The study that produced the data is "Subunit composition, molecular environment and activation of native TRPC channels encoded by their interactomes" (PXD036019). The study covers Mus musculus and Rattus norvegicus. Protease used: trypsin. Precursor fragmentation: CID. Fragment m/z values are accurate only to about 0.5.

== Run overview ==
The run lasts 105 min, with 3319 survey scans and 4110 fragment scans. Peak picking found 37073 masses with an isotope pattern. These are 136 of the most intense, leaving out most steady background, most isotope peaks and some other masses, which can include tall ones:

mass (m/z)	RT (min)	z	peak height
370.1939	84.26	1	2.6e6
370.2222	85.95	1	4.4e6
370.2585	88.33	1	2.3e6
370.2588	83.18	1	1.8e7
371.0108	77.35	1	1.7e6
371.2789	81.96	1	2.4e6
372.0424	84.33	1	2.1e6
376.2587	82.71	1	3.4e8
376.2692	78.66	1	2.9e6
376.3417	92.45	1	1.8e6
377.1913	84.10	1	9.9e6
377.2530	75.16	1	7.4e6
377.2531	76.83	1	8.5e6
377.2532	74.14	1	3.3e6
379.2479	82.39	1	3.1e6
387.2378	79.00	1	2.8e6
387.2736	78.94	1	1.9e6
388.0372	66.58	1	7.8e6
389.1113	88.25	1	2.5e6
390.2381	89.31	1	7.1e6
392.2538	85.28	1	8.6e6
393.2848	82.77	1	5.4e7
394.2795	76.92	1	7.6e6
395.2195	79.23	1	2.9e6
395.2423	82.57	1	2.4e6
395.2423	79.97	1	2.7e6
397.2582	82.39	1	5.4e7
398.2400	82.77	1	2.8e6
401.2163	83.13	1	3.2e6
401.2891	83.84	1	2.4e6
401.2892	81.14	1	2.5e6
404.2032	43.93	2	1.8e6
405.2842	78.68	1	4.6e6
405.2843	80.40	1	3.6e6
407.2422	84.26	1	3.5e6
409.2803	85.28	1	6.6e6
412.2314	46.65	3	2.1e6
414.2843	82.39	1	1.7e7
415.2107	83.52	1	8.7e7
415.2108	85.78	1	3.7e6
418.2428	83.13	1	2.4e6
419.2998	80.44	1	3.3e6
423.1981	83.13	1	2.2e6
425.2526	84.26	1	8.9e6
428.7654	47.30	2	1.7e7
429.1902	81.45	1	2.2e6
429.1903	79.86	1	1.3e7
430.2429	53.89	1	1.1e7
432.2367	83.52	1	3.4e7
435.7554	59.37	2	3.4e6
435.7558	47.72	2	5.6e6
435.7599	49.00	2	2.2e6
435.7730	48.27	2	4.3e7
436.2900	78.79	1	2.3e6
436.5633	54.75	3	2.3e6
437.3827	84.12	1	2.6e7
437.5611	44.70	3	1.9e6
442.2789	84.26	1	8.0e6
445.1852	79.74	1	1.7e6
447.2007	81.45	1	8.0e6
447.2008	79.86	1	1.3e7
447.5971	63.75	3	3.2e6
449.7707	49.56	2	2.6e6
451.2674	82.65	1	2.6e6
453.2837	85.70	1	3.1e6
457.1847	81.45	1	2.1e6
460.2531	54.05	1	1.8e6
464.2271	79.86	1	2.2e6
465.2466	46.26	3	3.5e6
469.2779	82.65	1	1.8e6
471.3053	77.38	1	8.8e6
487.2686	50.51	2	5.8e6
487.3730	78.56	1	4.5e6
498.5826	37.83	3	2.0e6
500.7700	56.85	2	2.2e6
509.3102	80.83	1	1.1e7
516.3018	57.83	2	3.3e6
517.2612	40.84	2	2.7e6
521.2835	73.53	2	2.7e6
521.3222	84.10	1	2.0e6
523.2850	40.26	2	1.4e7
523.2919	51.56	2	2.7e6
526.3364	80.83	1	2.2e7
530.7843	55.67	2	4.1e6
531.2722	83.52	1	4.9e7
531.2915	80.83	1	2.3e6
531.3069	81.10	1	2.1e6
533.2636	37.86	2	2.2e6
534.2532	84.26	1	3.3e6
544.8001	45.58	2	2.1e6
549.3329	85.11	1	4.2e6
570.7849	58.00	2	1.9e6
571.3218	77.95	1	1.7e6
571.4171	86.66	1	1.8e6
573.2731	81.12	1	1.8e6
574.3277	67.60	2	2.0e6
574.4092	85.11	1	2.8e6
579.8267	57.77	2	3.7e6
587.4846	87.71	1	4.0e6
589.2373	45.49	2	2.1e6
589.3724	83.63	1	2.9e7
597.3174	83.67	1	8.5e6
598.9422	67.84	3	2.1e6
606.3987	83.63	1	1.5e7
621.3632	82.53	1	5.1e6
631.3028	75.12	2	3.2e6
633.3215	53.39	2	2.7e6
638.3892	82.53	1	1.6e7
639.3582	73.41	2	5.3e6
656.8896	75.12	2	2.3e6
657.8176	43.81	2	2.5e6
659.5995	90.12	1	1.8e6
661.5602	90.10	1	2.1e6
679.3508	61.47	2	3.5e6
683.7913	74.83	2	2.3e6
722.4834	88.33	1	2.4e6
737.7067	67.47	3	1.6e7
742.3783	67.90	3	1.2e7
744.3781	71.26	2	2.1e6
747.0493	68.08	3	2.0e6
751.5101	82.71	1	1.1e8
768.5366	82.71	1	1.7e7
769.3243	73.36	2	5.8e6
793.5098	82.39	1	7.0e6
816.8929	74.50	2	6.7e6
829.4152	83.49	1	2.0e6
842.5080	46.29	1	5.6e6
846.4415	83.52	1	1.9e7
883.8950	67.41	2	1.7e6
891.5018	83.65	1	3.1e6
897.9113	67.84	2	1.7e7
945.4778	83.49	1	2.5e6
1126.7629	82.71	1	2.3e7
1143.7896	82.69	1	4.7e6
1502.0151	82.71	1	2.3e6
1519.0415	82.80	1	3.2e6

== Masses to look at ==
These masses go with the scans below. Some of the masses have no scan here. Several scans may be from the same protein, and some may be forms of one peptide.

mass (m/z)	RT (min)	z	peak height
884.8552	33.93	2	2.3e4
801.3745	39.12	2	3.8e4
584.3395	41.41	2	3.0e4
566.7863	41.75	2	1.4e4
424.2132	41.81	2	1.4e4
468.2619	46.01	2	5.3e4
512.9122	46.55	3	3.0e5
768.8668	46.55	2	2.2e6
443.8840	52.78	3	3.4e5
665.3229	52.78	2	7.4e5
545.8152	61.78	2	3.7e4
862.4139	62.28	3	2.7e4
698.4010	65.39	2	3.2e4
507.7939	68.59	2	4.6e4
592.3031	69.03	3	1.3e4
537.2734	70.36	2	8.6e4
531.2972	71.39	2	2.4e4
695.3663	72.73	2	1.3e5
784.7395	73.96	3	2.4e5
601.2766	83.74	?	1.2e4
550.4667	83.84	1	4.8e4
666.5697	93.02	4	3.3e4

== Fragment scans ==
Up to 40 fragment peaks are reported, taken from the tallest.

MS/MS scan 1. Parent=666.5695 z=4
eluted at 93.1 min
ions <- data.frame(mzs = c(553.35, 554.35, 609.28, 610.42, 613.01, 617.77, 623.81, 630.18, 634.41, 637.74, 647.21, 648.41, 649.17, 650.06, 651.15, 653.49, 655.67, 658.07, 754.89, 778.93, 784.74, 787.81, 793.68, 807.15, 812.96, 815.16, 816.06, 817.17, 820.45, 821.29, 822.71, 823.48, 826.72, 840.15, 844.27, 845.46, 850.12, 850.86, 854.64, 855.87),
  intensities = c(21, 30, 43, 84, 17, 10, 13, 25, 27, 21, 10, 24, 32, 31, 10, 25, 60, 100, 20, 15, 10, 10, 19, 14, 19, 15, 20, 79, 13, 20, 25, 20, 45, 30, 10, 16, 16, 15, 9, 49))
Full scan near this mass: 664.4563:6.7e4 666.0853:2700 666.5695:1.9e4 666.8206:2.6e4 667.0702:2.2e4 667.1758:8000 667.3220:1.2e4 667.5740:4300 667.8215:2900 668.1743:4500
Plausible peptides: unidentified

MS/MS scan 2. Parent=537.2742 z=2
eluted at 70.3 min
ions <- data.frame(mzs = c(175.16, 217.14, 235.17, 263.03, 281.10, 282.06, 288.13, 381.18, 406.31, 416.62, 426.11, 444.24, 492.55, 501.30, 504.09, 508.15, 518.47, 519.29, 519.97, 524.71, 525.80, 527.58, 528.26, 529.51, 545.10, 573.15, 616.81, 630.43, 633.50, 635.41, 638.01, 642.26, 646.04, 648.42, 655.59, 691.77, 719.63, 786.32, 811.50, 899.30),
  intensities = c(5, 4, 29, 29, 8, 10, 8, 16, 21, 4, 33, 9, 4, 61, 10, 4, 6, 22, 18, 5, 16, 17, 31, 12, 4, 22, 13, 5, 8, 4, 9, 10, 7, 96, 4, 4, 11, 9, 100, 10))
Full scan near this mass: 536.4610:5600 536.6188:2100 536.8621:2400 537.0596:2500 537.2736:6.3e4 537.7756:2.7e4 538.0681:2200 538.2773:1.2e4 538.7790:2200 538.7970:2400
Plausible peptides:
#1 DFYFGK(fo)LR | 0.90
From: Microtubule-associated protein RP/EB family member 2 (Mapre2, Q3B8Q0) (or a close relative)
Peak labels: 175.16 [y1], 288.13 [y2], 444.24 [y3], 501.30 [y4], 648.42 [y5], 811.50 [y6], 406.31 [y6^2+], 263.03 [b2], 426.11 [b3], 573.15 [b4], 786.32 [b6], 899.30 [b7], 235.17 [a2], 545.10 [a4], 528.26 [prec-H2O^2+]

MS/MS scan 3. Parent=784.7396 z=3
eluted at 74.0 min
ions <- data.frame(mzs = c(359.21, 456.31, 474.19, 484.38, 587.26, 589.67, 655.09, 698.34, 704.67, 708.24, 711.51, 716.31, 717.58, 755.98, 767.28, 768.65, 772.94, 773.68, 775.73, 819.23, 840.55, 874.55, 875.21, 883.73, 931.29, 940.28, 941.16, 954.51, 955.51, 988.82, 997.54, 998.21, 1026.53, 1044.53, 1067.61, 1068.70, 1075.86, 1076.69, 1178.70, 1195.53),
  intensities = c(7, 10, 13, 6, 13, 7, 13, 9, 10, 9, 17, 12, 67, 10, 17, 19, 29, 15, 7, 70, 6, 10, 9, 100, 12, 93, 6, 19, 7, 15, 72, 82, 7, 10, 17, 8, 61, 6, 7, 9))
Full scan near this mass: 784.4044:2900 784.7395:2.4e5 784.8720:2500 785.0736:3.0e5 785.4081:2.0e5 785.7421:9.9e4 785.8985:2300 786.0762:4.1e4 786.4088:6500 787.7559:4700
Plausible peptides:
#1 (fo)-SDKDLETQVIQLNEQVHSLK | 0.45
#2 SDK(fo)DLETQVIQLNEQVHSLK | 0.45
#3 another sequence or form | 0.10
The doubt is over which residue is modified.
From: Microtubule-associated protein RP/EB family member 2 (Mapre2, Q3B8Q0)
Peak labels (top candidate): 484.38 [y4], 711.51 [y6], 840.55 [y7], 954.51 [y8], 1067.61 [y9], 1195.53 [y10], 655.09 [y11^2+], 704.67 [y12^2+], 768.65 [y13^2+], 819.23 [y14^2+], 883.73 [y15^2+], 940.28 [y16^2+], 997.54 [y17^2+], 708.24 [y18^3+], 359.21 [b3], 474.19 [b4], 587.26 [b5], 716.31 [b6], 1044.53 [b9], 1178.70 [y10-NH3], 874.55 [y15-H2O^2+], 698.34 [b6-H2O], 1026.53 [b9-H2O], 955.51 [y8 M+1], 1068.70 [y9 M+1]

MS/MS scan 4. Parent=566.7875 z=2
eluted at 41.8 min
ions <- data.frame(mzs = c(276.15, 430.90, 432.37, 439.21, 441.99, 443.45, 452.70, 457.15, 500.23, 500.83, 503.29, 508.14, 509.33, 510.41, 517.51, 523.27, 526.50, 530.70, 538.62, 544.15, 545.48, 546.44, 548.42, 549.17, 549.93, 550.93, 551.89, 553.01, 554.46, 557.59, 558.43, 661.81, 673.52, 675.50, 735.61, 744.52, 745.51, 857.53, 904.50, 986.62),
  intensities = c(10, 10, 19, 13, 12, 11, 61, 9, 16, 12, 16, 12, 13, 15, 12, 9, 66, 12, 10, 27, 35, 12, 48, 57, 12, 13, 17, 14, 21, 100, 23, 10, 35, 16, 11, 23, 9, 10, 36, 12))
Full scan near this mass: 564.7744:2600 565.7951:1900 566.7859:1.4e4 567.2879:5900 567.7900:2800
Plausible peptides:
#1 LDC(cam)AQLK(fo)EK | 0.90
From: 2',3'-cyclic-nucleotide 3'-phosphodiesterase (Cnp, P13233)
Peak labels: 276.15 [y2], 432.37 [y3], 545.48 [y4], 673.52 [y5], 744.52 [y6], 904.50 [y7], 452.70 [y7^2+], 510.41 [y8^2+], 857.53 [b7], 986.62 [b8], 557.59 [prec-H2O^2+], 546.44 [y4 M+1], 745.51 [y6 M+1]

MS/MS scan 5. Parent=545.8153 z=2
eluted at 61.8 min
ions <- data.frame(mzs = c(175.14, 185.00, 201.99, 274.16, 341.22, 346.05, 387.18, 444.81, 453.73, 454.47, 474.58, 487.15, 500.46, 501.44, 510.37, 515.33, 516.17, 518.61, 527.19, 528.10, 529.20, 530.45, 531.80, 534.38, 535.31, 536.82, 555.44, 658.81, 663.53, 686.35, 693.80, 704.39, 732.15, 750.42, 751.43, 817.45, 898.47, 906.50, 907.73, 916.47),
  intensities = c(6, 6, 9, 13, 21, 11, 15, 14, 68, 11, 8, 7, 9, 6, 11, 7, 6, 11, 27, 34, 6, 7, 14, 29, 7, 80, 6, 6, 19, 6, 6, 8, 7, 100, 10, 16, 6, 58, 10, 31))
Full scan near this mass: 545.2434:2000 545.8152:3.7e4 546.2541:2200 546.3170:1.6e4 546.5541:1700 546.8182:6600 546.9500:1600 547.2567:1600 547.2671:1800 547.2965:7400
Plausible peptides:
#1 ALK(fo)SEFLVR | 0.90
From: Transcriptional regulator protein Pur-beta (Purb, Q68A21) (or a close relative)
Peak labels: 175.14 [y1], 274.16 [y2], 387.18 [y3], 534.38 [y4], 663.53 [y5], 750.42 [y6], 906.50 [y7], 453.73 [y7^2+], 510.37 [y8^2+], 185.00 [b2], 341.22 [b3], 704.39 [b6], 817.45 [b7], 916.47 [b8], 444.81 [y7-H2O^2+], 686.35 [b6-H2O], 898.47 [b8-H2O], 536.82 [prec-H2O^2+], 535.31 [y4 M+1], 751.43 [y6 M+1]

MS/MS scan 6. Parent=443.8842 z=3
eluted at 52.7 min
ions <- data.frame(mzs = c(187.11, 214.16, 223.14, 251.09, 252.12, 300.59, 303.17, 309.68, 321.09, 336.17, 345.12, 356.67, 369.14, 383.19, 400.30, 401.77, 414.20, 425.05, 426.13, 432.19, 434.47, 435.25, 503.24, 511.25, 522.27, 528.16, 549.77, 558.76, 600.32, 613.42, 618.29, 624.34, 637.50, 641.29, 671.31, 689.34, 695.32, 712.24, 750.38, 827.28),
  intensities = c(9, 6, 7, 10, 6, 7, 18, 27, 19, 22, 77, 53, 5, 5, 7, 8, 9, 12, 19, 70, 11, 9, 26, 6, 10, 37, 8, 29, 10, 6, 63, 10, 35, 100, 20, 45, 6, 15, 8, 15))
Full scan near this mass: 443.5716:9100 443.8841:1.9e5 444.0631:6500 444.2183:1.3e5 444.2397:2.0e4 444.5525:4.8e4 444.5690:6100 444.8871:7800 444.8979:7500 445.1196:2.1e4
Plausible peptides:
#1 NVQDAIADAEQR | 0.99
From: Keratin, type II cytoskeletal 2 epidermal (KRT2, P35908, Homo sapiens) (or a close relative), a common contaminant
Peak labels: 303.17 [y2], 432.19 [y3], 503.24 [y4], 618.29 [y5], 309.68 [y5^2+], 689.34 [y6], 345.12 [y6^2+], 401.77 [y7^2+], 558.76 [y10^2+], 214.16 [b2], 528.16 [b5], 641.29 [b6], 321.09 [b6^2+], 712.24 [b7], 356.67 [b7^2+], 827.28 [b8], 671.31 [y6-H2O], 336.17 [y6-H2O^2+], 549.77 [y10-H2O^2+], 511.25 [b5-NH3], 695.32 [b7-NH3], 414.20 [b8^2+ or y3-H2O]

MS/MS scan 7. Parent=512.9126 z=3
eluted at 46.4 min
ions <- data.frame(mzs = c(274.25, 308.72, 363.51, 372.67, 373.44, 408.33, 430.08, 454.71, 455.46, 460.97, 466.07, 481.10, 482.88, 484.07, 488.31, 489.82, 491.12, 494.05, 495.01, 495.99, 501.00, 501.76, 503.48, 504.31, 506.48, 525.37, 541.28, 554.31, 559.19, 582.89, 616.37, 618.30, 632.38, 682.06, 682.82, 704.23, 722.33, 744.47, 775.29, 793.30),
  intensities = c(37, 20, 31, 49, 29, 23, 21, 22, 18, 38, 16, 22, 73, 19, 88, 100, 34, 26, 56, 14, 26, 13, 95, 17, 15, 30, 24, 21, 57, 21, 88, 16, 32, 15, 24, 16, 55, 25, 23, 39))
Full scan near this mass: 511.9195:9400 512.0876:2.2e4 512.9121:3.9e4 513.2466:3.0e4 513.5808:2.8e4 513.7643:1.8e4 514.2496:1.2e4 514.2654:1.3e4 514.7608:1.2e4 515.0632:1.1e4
Plausible peptides:
#1 ATGAEEYAQQDVVR | 0.99
From: 2',3'-cyclic-nucleotide 3'-phosphodiesterase (Cnp, P13233)
Peak labels: 274.25 [y2], 488.31 [y4], 616.37 [y5], 308.72 [y5^2+], 744.47 [y6], 408.33 [y7^2+], 489.82 [y8^2+], 554.31 [y9^2+], 682.82 [y12^2+], 430.08 [b5], 559.19 [b6], 722.33 [b7], 793.30 [b8], 525.37 [b10^2+], 582.89 [b11^2+], 632.38 [b12^2+], 682.06 [b13^2+], 541.28 [b6-H2O]

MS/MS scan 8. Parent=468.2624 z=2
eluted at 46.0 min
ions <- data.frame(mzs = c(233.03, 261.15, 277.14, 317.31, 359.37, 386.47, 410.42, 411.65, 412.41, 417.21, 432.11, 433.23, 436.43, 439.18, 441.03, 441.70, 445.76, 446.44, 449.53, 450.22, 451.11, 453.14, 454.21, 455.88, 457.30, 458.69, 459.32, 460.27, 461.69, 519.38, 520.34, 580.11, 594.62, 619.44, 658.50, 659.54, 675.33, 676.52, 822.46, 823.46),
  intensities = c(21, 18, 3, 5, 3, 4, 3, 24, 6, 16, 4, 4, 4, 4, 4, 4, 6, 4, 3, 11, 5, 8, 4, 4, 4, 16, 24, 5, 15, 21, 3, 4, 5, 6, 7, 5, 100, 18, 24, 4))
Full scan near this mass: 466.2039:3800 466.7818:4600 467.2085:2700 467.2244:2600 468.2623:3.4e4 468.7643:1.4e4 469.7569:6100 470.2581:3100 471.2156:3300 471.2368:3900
Plausible peptides:
#1 IFK(fo)SDGLK | 0.90
From: ADP/ATP translocase 1 (Slc25a4, Q05962)
Peak labels: 317.31 [y3], 519.38 [y5], 675.33 [y6], 822.46 [y7], 411.65 [y7^2+], 261.15 [b2], 417.21 [b3], 619.44 [b5], 233.03 [a2], 459.32 [prec-H2O^2+], 520.34 [y5 M+1], 676.52 [y6 M+1], 823.46 [y7 M+1]

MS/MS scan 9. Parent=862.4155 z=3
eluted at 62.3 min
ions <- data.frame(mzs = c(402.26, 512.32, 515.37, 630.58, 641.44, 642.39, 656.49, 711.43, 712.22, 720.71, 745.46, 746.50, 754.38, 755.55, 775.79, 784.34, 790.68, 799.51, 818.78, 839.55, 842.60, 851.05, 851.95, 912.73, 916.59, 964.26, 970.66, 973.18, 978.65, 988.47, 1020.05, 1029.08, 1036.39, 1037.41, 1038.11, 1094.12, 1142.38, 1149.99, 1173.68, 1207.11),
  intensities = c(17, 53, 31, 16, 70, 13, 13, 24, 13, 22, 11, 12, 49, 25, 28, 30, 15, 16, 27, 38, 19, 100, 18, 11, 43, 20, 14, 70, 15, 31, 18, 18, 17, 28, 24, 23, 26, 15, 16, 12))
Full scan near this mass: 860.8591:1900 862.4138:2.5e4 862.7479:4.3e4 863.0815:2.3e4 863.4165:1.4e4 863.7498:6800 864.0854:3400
Plausible peptides:
#1 LREIELLC(triox)QEHGQENDDLVQR | 0.85
#2 another sequence or form | 0.15
From: Microtubule-associated protein RP/EB family member 2 (Mapre2, Q3B8Q0)
Peak labels: 402.26 [y3], 515.37 [y4], 745.46 [y6], 988.47 [y8], 1173.68 [y10], 720.71 [y12^2+], 784.34 [y13^2+], 916.59 [y15^2+], 973.18 [y16^2+], 1037.41 [y17^2+], 1094.12 [y18^2+], 512.32 [b4], 641.44 [b5], 754.38 [b6], 799.51 [b13^2+], 978.65 [b16^2+], 1036.39 [b17^2+], 1142.38 [b19^2+], 711.43 [y12-H2O^2+], 851.05 [y14-H2O^2+], 839.55 [a7], 642.39 [b5 M+1], 755.55 [b6 M+1]

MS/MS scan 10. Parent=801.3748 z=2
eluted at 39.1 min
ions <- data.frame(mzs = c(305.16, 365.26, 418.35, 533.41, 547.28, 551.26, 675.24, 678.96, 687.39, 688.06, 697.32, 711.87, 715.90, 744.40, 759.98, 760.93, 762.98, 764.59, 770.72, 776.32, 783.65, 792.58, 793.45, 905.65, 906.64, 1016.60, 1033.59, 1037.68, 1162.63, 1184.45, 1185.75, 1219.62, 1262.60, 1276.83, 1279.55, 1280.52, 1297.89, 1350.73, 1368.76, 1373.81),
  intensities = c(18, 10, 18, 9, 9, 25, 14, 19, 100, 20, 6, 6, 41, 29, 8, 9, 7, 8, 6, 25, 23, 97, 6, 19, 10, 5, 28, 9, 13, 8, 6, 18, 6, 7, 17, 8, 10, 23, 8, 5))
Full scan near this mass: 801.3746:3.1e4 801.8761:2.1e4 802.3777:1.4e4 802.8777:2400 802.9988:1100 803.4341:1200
Plausible peptides:
#1 GGGGPGGEQETQELASK | 0.99
From: Transcriptional regulator protein Pur-beta (Purb, Q68A21)
Peak labels: 305.16 [y3], 418.35 [y4], 547.28 [y5], 675.24 [y6], 776.32 [y7], 905.65 [y8], 1033.59 [y9], 1162.63 [y10], 1219.62 [y11], 1276.83 [y12], 1373.81 [y13], 687.39 [y13^2+], 715.90 [y14^2+], 744.40 [y15^2+], 697.32 [b9], 1184.45 [b13], 1368.76 [b15], 1016.60 [y9-NH3], 365.26 [b6-H2O], 551.26 [b8-H2O], 1279.55 [b14-H2O], 1350.73 [b15-H2O], 792.58 [prec-H2O^2+], 906.64 [y8 M+1], 1280.52 [b14-H2O M+1]

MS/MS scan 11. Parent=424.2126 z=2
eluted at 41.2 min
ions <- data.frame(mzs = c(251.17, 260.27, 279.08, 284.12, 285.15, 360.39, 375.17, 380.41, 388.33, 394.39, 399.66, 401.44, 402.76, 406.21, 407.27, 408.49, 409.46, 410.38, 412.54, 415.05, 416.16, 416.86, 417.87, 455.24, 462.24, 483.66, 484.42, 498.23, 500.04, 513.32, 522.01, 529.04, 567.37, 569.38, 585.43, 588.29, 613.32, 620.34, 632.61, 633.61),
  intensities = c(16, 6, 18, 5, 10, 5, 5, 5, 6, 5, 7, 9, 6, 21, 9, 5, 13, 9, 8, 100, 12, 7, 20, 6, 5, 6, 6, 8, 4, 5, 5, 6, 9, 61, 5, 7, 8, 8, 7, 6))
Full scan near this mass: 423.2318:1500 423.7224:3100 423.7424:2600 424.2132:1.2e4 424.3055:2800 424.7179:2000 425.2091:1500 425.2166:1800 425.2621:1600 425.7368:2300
Plausible peptides:
#1 DYPPDIK | 0.70
#2 another sequence or form | 0.30
From: Modulator of VRAC current 1 (Mlc1, D4ABB2), if the peptide is right
Peak labels: 260.27 [y2], 375.17 [y3], 569.38 [y5], 285.15 [y5^2+], 279.08 [b2], 588.29 [b5], 251.17 [a2], 415.05 [prec-H2O^2+]

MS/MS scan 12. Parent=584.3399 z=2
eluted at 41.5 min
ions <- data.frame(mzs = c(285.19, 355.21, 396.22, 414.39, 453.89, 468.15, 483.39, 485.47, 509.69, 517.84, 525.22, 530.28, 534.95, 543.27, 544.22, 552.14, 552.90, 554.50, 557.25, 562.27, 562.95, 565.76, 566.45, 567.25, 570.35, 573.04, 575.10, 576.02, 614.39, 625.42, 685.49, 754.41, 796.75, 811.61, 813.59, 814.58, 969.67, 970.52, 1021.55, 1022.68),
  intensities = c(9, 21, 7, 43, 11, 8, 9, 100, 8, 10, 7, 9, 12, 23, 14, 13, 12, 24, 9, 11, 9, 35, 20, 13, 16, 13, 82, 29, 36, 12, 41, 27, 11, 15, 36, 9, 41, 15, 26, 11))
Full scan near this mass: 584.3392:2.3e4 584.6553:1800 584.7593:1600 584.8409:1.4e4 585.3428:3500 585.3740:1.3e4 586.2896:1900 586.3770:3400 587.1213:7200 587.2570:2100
Plausible peptides:
#1 VVK(fo)QAAEGPLK | 0.90
From: Glyceraldehyde-3-phosphate dehydrogenase (Gapdh, P04797)
Peak labels: 414.39 [y4], 543.27 [y5], 614.39 [y6], 685.49 [y7], 813.59 [y8], 969.67 [y9], 485.47 [y9^2+], 534.95 [y10^2+], 355.21 [b3], 483.39 [b4], 554.50 [b5], 625.42 [b6], 754.41 [b7], 811.61 [b8], 1021.55 [b10], 396.22 [y4-H2O], 525.22 [y5-H2O], 575.10 [prec-H2O^2+], 814.58 [y8 M+1], 970.52 [y9 M+1], 1022.68 [b10 M+1]

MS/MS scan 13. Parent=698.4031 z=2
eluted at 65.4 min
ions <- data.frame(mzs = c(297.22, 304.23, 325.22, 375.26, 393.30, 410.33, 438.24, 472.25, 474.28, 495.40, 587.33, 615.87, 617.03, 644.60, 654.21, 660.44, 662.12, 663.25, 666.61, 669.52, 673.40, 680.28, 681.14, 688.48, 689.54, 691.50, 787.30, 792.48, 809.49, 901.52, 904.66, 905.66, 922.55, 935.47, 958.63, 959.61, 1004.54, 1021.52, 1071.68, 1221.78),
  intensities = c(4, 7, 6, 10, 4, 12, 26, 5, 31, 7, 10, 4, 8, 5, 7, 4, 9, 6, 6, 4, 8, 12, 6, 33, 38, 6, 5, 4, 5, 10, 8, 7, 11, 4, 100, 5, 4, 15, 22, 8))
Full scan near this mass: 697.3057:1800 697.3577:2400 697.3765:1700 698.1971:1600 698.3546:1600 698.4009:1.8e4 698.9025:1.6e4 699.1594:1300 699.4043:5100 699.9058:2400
Plausible peptides:
#1 GGPILGNVTIVAER | 0.99
From: Mitotic spindle organizing protein 2B (Mzt2b, A0ABK0M5Y9)
Peak labels: 304.23 [y2], 375.26 [y3], 474.28 [y4], 587.33 [y5], 688.48 [y6], 901.52 [y8], 958.63 [y9], 1071.68 [y10], 325.22 [b4], 438.24 [b5], 495.40 [b6], 809.49 [b9], 922.55 [b10], 1021.52 [b11], 1221.78 [b13], 691.50 [b8-NH3], 792.48 [b9-NH3], 904.66 [b10-H2O], 1004.54 [b11-NH3], 297.22 [a4], 410.33 [a5], 689.54 [prec-H2O^2+], 959.61 [y9 M+1]

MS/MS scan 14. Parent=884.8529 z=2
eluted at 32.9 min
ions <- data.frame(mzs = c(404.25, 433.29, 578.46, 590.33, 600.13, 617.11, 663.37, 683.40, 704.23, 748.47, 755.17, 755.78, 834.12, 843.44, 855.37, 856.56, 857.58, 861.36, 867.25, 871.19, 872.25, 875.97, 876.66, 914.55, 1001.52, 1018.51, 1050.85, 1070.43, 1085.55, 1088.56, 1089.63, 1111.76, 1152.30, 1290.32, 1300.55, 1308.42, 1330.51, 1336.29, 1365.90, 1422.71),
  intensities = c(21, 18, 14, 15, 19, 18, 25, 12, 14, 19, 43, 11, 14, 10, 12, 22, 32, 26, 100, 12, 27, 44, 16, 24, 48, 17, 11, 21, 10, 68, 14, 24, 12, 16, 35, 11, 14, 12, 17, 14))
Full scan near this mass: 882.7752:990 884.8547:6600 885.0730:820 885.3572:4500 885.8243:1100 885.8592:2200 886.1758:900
Plausible peptides:
#1 GS(fo)SSGGGYSSGSSSYGSGGR | 0.30
#2 (fo)-GSSSGGGYSSGSSSYGSGGR | 0.25
#3 GSS(fo)SGGGYSSGSSSYGSGGR | 0.25
#4 GSSS(fo)GGGYSSGSSSYGSGGR | 0.10
The doubt is over which residue is modified.
From: Keratin, type II cytoskeletal 2 epidermal (KRT2, P35908, Homo sapiens) (or a close relative), a common contaminant
Peak labels (top candidate): 433.29 [y5], 683.40 [y7], 857.58 [y9], 914.55 [y10], 1001.52 [y11], 1088.56 [y12], 1422.71 [y16], 755.17 [y17^2+], 856.56 [y19^2+], 404.25 [b5], 855.37 [b10], 578.46 [y6-H2O], 663.37 [b8-H2O], 875.97 [prec-H2O^2+], 1089.63 [y12 M+1]

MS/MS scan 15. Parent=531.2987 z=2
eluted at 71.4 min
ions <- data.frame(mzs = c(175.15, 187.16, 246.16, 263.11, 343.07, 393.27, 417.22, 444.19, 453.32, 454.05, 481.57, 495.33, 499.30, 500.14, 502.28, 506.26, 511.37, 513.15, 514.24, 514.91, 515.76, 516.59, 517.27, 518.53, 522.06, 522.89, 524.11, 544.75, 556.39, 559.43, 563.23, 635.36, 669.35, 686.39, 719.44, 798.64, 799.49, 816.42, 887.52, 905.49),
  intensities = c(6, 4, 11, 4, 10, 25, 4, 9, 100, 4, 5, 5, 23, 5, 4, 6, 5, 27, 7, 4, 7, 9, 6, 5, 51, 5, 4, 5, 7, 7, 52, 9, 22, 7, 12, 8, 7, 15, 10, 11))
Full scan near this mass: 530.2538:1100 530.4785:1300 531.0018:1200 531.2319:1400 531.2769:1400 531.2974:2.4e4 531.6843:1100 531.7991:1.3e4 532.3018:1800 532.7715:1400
Plausible peptides:
#1 GVWK(fo)GLFAR | 0.90
From: Solute carrier family 25 member 3 (Slc25a3, P16036)
Peak labels: 175.15 [y1], 246.16 [y2], 393.27 [y3], 506.26 [y4], 563.23 [y5], 719.44 [y6], 905.49 [y7], 453.32 [y7^2+], 343.07 [b3], 499.30 [b4], 556.39 [b5], 669.35 [b6], 816.42 [b7], 887.52 [b8], 444.19 [b8^2+], 522.06 [prec-H2O^2+], 500.14 [b4 M+1]

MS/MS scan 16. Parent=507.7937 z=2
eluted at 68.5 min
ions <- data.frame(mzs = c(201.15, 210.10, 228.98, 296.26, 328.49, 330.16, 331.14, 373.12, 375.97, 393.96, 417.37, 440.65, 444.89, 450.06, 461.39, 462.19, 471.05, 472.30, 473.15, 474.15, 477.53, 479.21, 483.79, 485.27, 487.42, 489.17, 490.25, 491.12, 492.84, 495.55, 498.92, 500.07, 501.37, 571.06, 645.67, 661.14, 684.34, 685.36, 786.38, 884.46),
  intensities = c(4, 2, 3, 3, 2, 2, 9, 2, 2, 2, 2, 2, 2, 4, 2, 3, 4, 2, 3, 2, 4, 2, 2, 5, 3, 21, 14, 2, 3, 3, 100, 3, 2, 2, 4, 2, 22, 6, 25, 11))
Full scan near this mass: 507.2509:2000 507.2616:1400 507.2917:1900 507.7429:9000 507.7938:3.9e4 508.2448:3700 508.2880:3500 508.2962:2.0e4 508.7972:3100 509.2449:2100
Plausible peptides:
#1 (fo)-EAVSRIRR | 0.35
#2 another sequence or form | 0.65
From: Dendrin (Ddn, P50617), if the peptide is right
Peak labels: 331.14 [y2], 786.38 [y6], 228.98 [b2], 571.06 [b5], 684.34 [b6], 201.15 [a2], 498.92 [prec-H2O^2+], 685.36 [b6 M+1]

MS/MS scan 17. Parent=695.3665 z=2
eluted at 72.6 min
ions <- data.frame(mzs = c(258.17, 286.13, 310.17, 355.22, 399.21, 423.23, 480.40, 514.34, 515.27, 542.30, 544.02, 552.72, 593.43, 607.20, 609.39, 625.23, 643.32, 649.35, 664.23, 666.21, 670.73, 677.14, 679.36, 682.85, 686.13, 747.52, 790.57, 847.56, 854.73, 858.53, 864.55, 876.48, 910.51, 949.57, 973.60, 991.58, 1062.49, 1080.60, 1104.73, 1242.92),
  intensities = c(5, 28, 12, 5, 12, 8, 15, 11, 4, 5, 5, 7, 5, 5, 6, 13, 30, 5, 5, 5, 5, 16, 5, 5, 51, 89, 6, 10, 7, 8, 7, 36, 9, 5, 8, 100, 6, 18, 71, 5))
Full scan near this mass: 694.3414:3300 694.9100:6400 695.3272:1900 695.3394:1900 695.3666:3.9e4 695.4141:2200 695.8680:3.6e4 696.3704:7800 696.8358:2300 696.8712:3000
Plausible peptides:
#1 DGLLDEPGLGIYK | 0.99
From: Rhomboid-related protein 1 (Rhbdl1, G3V8M7)
Peak labels: 310.17 [y2], 423.23 [y3], 480.40 [y4], 593.43 [y5], 747.52 [y7], 876.48 [y8], 991.58 [y9], 1104.73 [y10], 609.39 [y11^2+], 286.13 [b3], 399.21 [b4], 514.34 [b5], 643.32 [b6], 910.51 [b9], 1080.60 [b11], 858.53 [y8-H2O], 973.60 [y9-H2O], 544.02 [y10-H2O^2+], 625.23 [b6-H2O], 949.57 [b10-H2O], 1062.49 [b11-H2O], 258.17 [a3], 686.13 [prec-H2O^2+], 515.27 [b5 M+1]

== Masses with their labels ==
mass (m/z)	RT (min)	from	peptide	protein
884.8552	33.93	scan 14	GS(fo)SSGGGYSSGSSSYGSGGR (site uncertain)	KRT2 of Homo sapiens (or a close relative), a contaminant
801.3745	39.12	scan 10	GGGGPGGEQETQELASK	Purb
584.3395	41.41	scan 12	VVK(fo)QAAEGPLK	Gapdh
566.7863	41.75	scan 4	LDC(cam)AQLK(fo)EK	Cnp
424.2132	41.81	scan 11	DYPPDIK (uncertain)	Mlc1, if the peptide is right
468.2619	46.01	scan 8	IFK(fo)SDGLK	Slc25a4
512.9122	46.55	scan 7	ATGAEEYAQQDVVR	Cnp
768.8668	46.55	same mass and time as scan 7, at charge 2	ATGAEEYAQQDVVR	Cnp
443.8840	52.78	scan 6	NVQDAIADAEQR	KRT2 of Homo sapiens (or a close relative), a contaminant
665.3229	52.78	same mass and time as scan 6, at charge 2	NVQDAIADAEQR	KRT2 of Homo sapiens (or a close relative), a contaminant
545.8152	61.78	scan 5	ALK(fo)SEFLVR	Purb (or a close relative)
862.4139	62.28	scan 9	LREIELLC(triox)QEHGQENDDLVQR	Mapre2
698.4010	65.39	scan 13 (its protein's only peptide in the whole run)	GGPILGNVTIVAER	Mzt2b (rests on one peptide)
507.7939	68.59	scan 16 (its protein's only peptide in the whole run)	(fo)-EAVSRIRR (only a guess)	Ddn, if the peptide is right (rests on one peptide)
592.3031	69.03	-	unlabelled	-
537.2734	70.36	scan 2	DFYFGK(fo)LR	Mapre2 (or a close relative)
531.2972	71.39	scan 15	GVWK(fo)GLFAR	Slc25a3
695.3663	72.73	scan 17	DGLLDEPGLGIYK	Rhbdl1
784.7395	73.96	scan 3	(fo)-SDKDLETQVIQLNEQVHSLK (site uncertain)	Mapre2
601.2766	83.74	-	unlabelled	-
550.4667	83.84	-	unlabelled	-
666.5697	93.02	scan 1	unlabelled	-

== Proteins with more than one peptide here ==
- Scans 2, 3 and 9: 3 peptides of Microtubule-associated protein RP/EB family member 2 (Mapre2, Q3B8Q0). These scans cover residues 235-254 and 265-291 of its 326 residues. 1 of the peptides could also come from a close relative.
- Scans 4 and 7: 2 peptides of 2',3'-cyclic-nucleotide 3'-phosphodiesterase (Cnp, P13233). These scans cover residues 155-163 and 261-274 of its 420 residues.
- Scans 5 and 10: 2 peptides of Transcriptional regulator protein Pur-beta (Purb, Q68A21). These scans cover residues 24-40 and 121-129 of its 315 residues. 1 of the peptides could also come from a close relative.
- Scans 6 and 14: 2 peptides of Keratin, type II cytoskeletal 2 epidermal (KRT2, P35908, Homo sapiens), a common contaminant. These scans cover residues 419-430 and 525-544 of its 639 residues.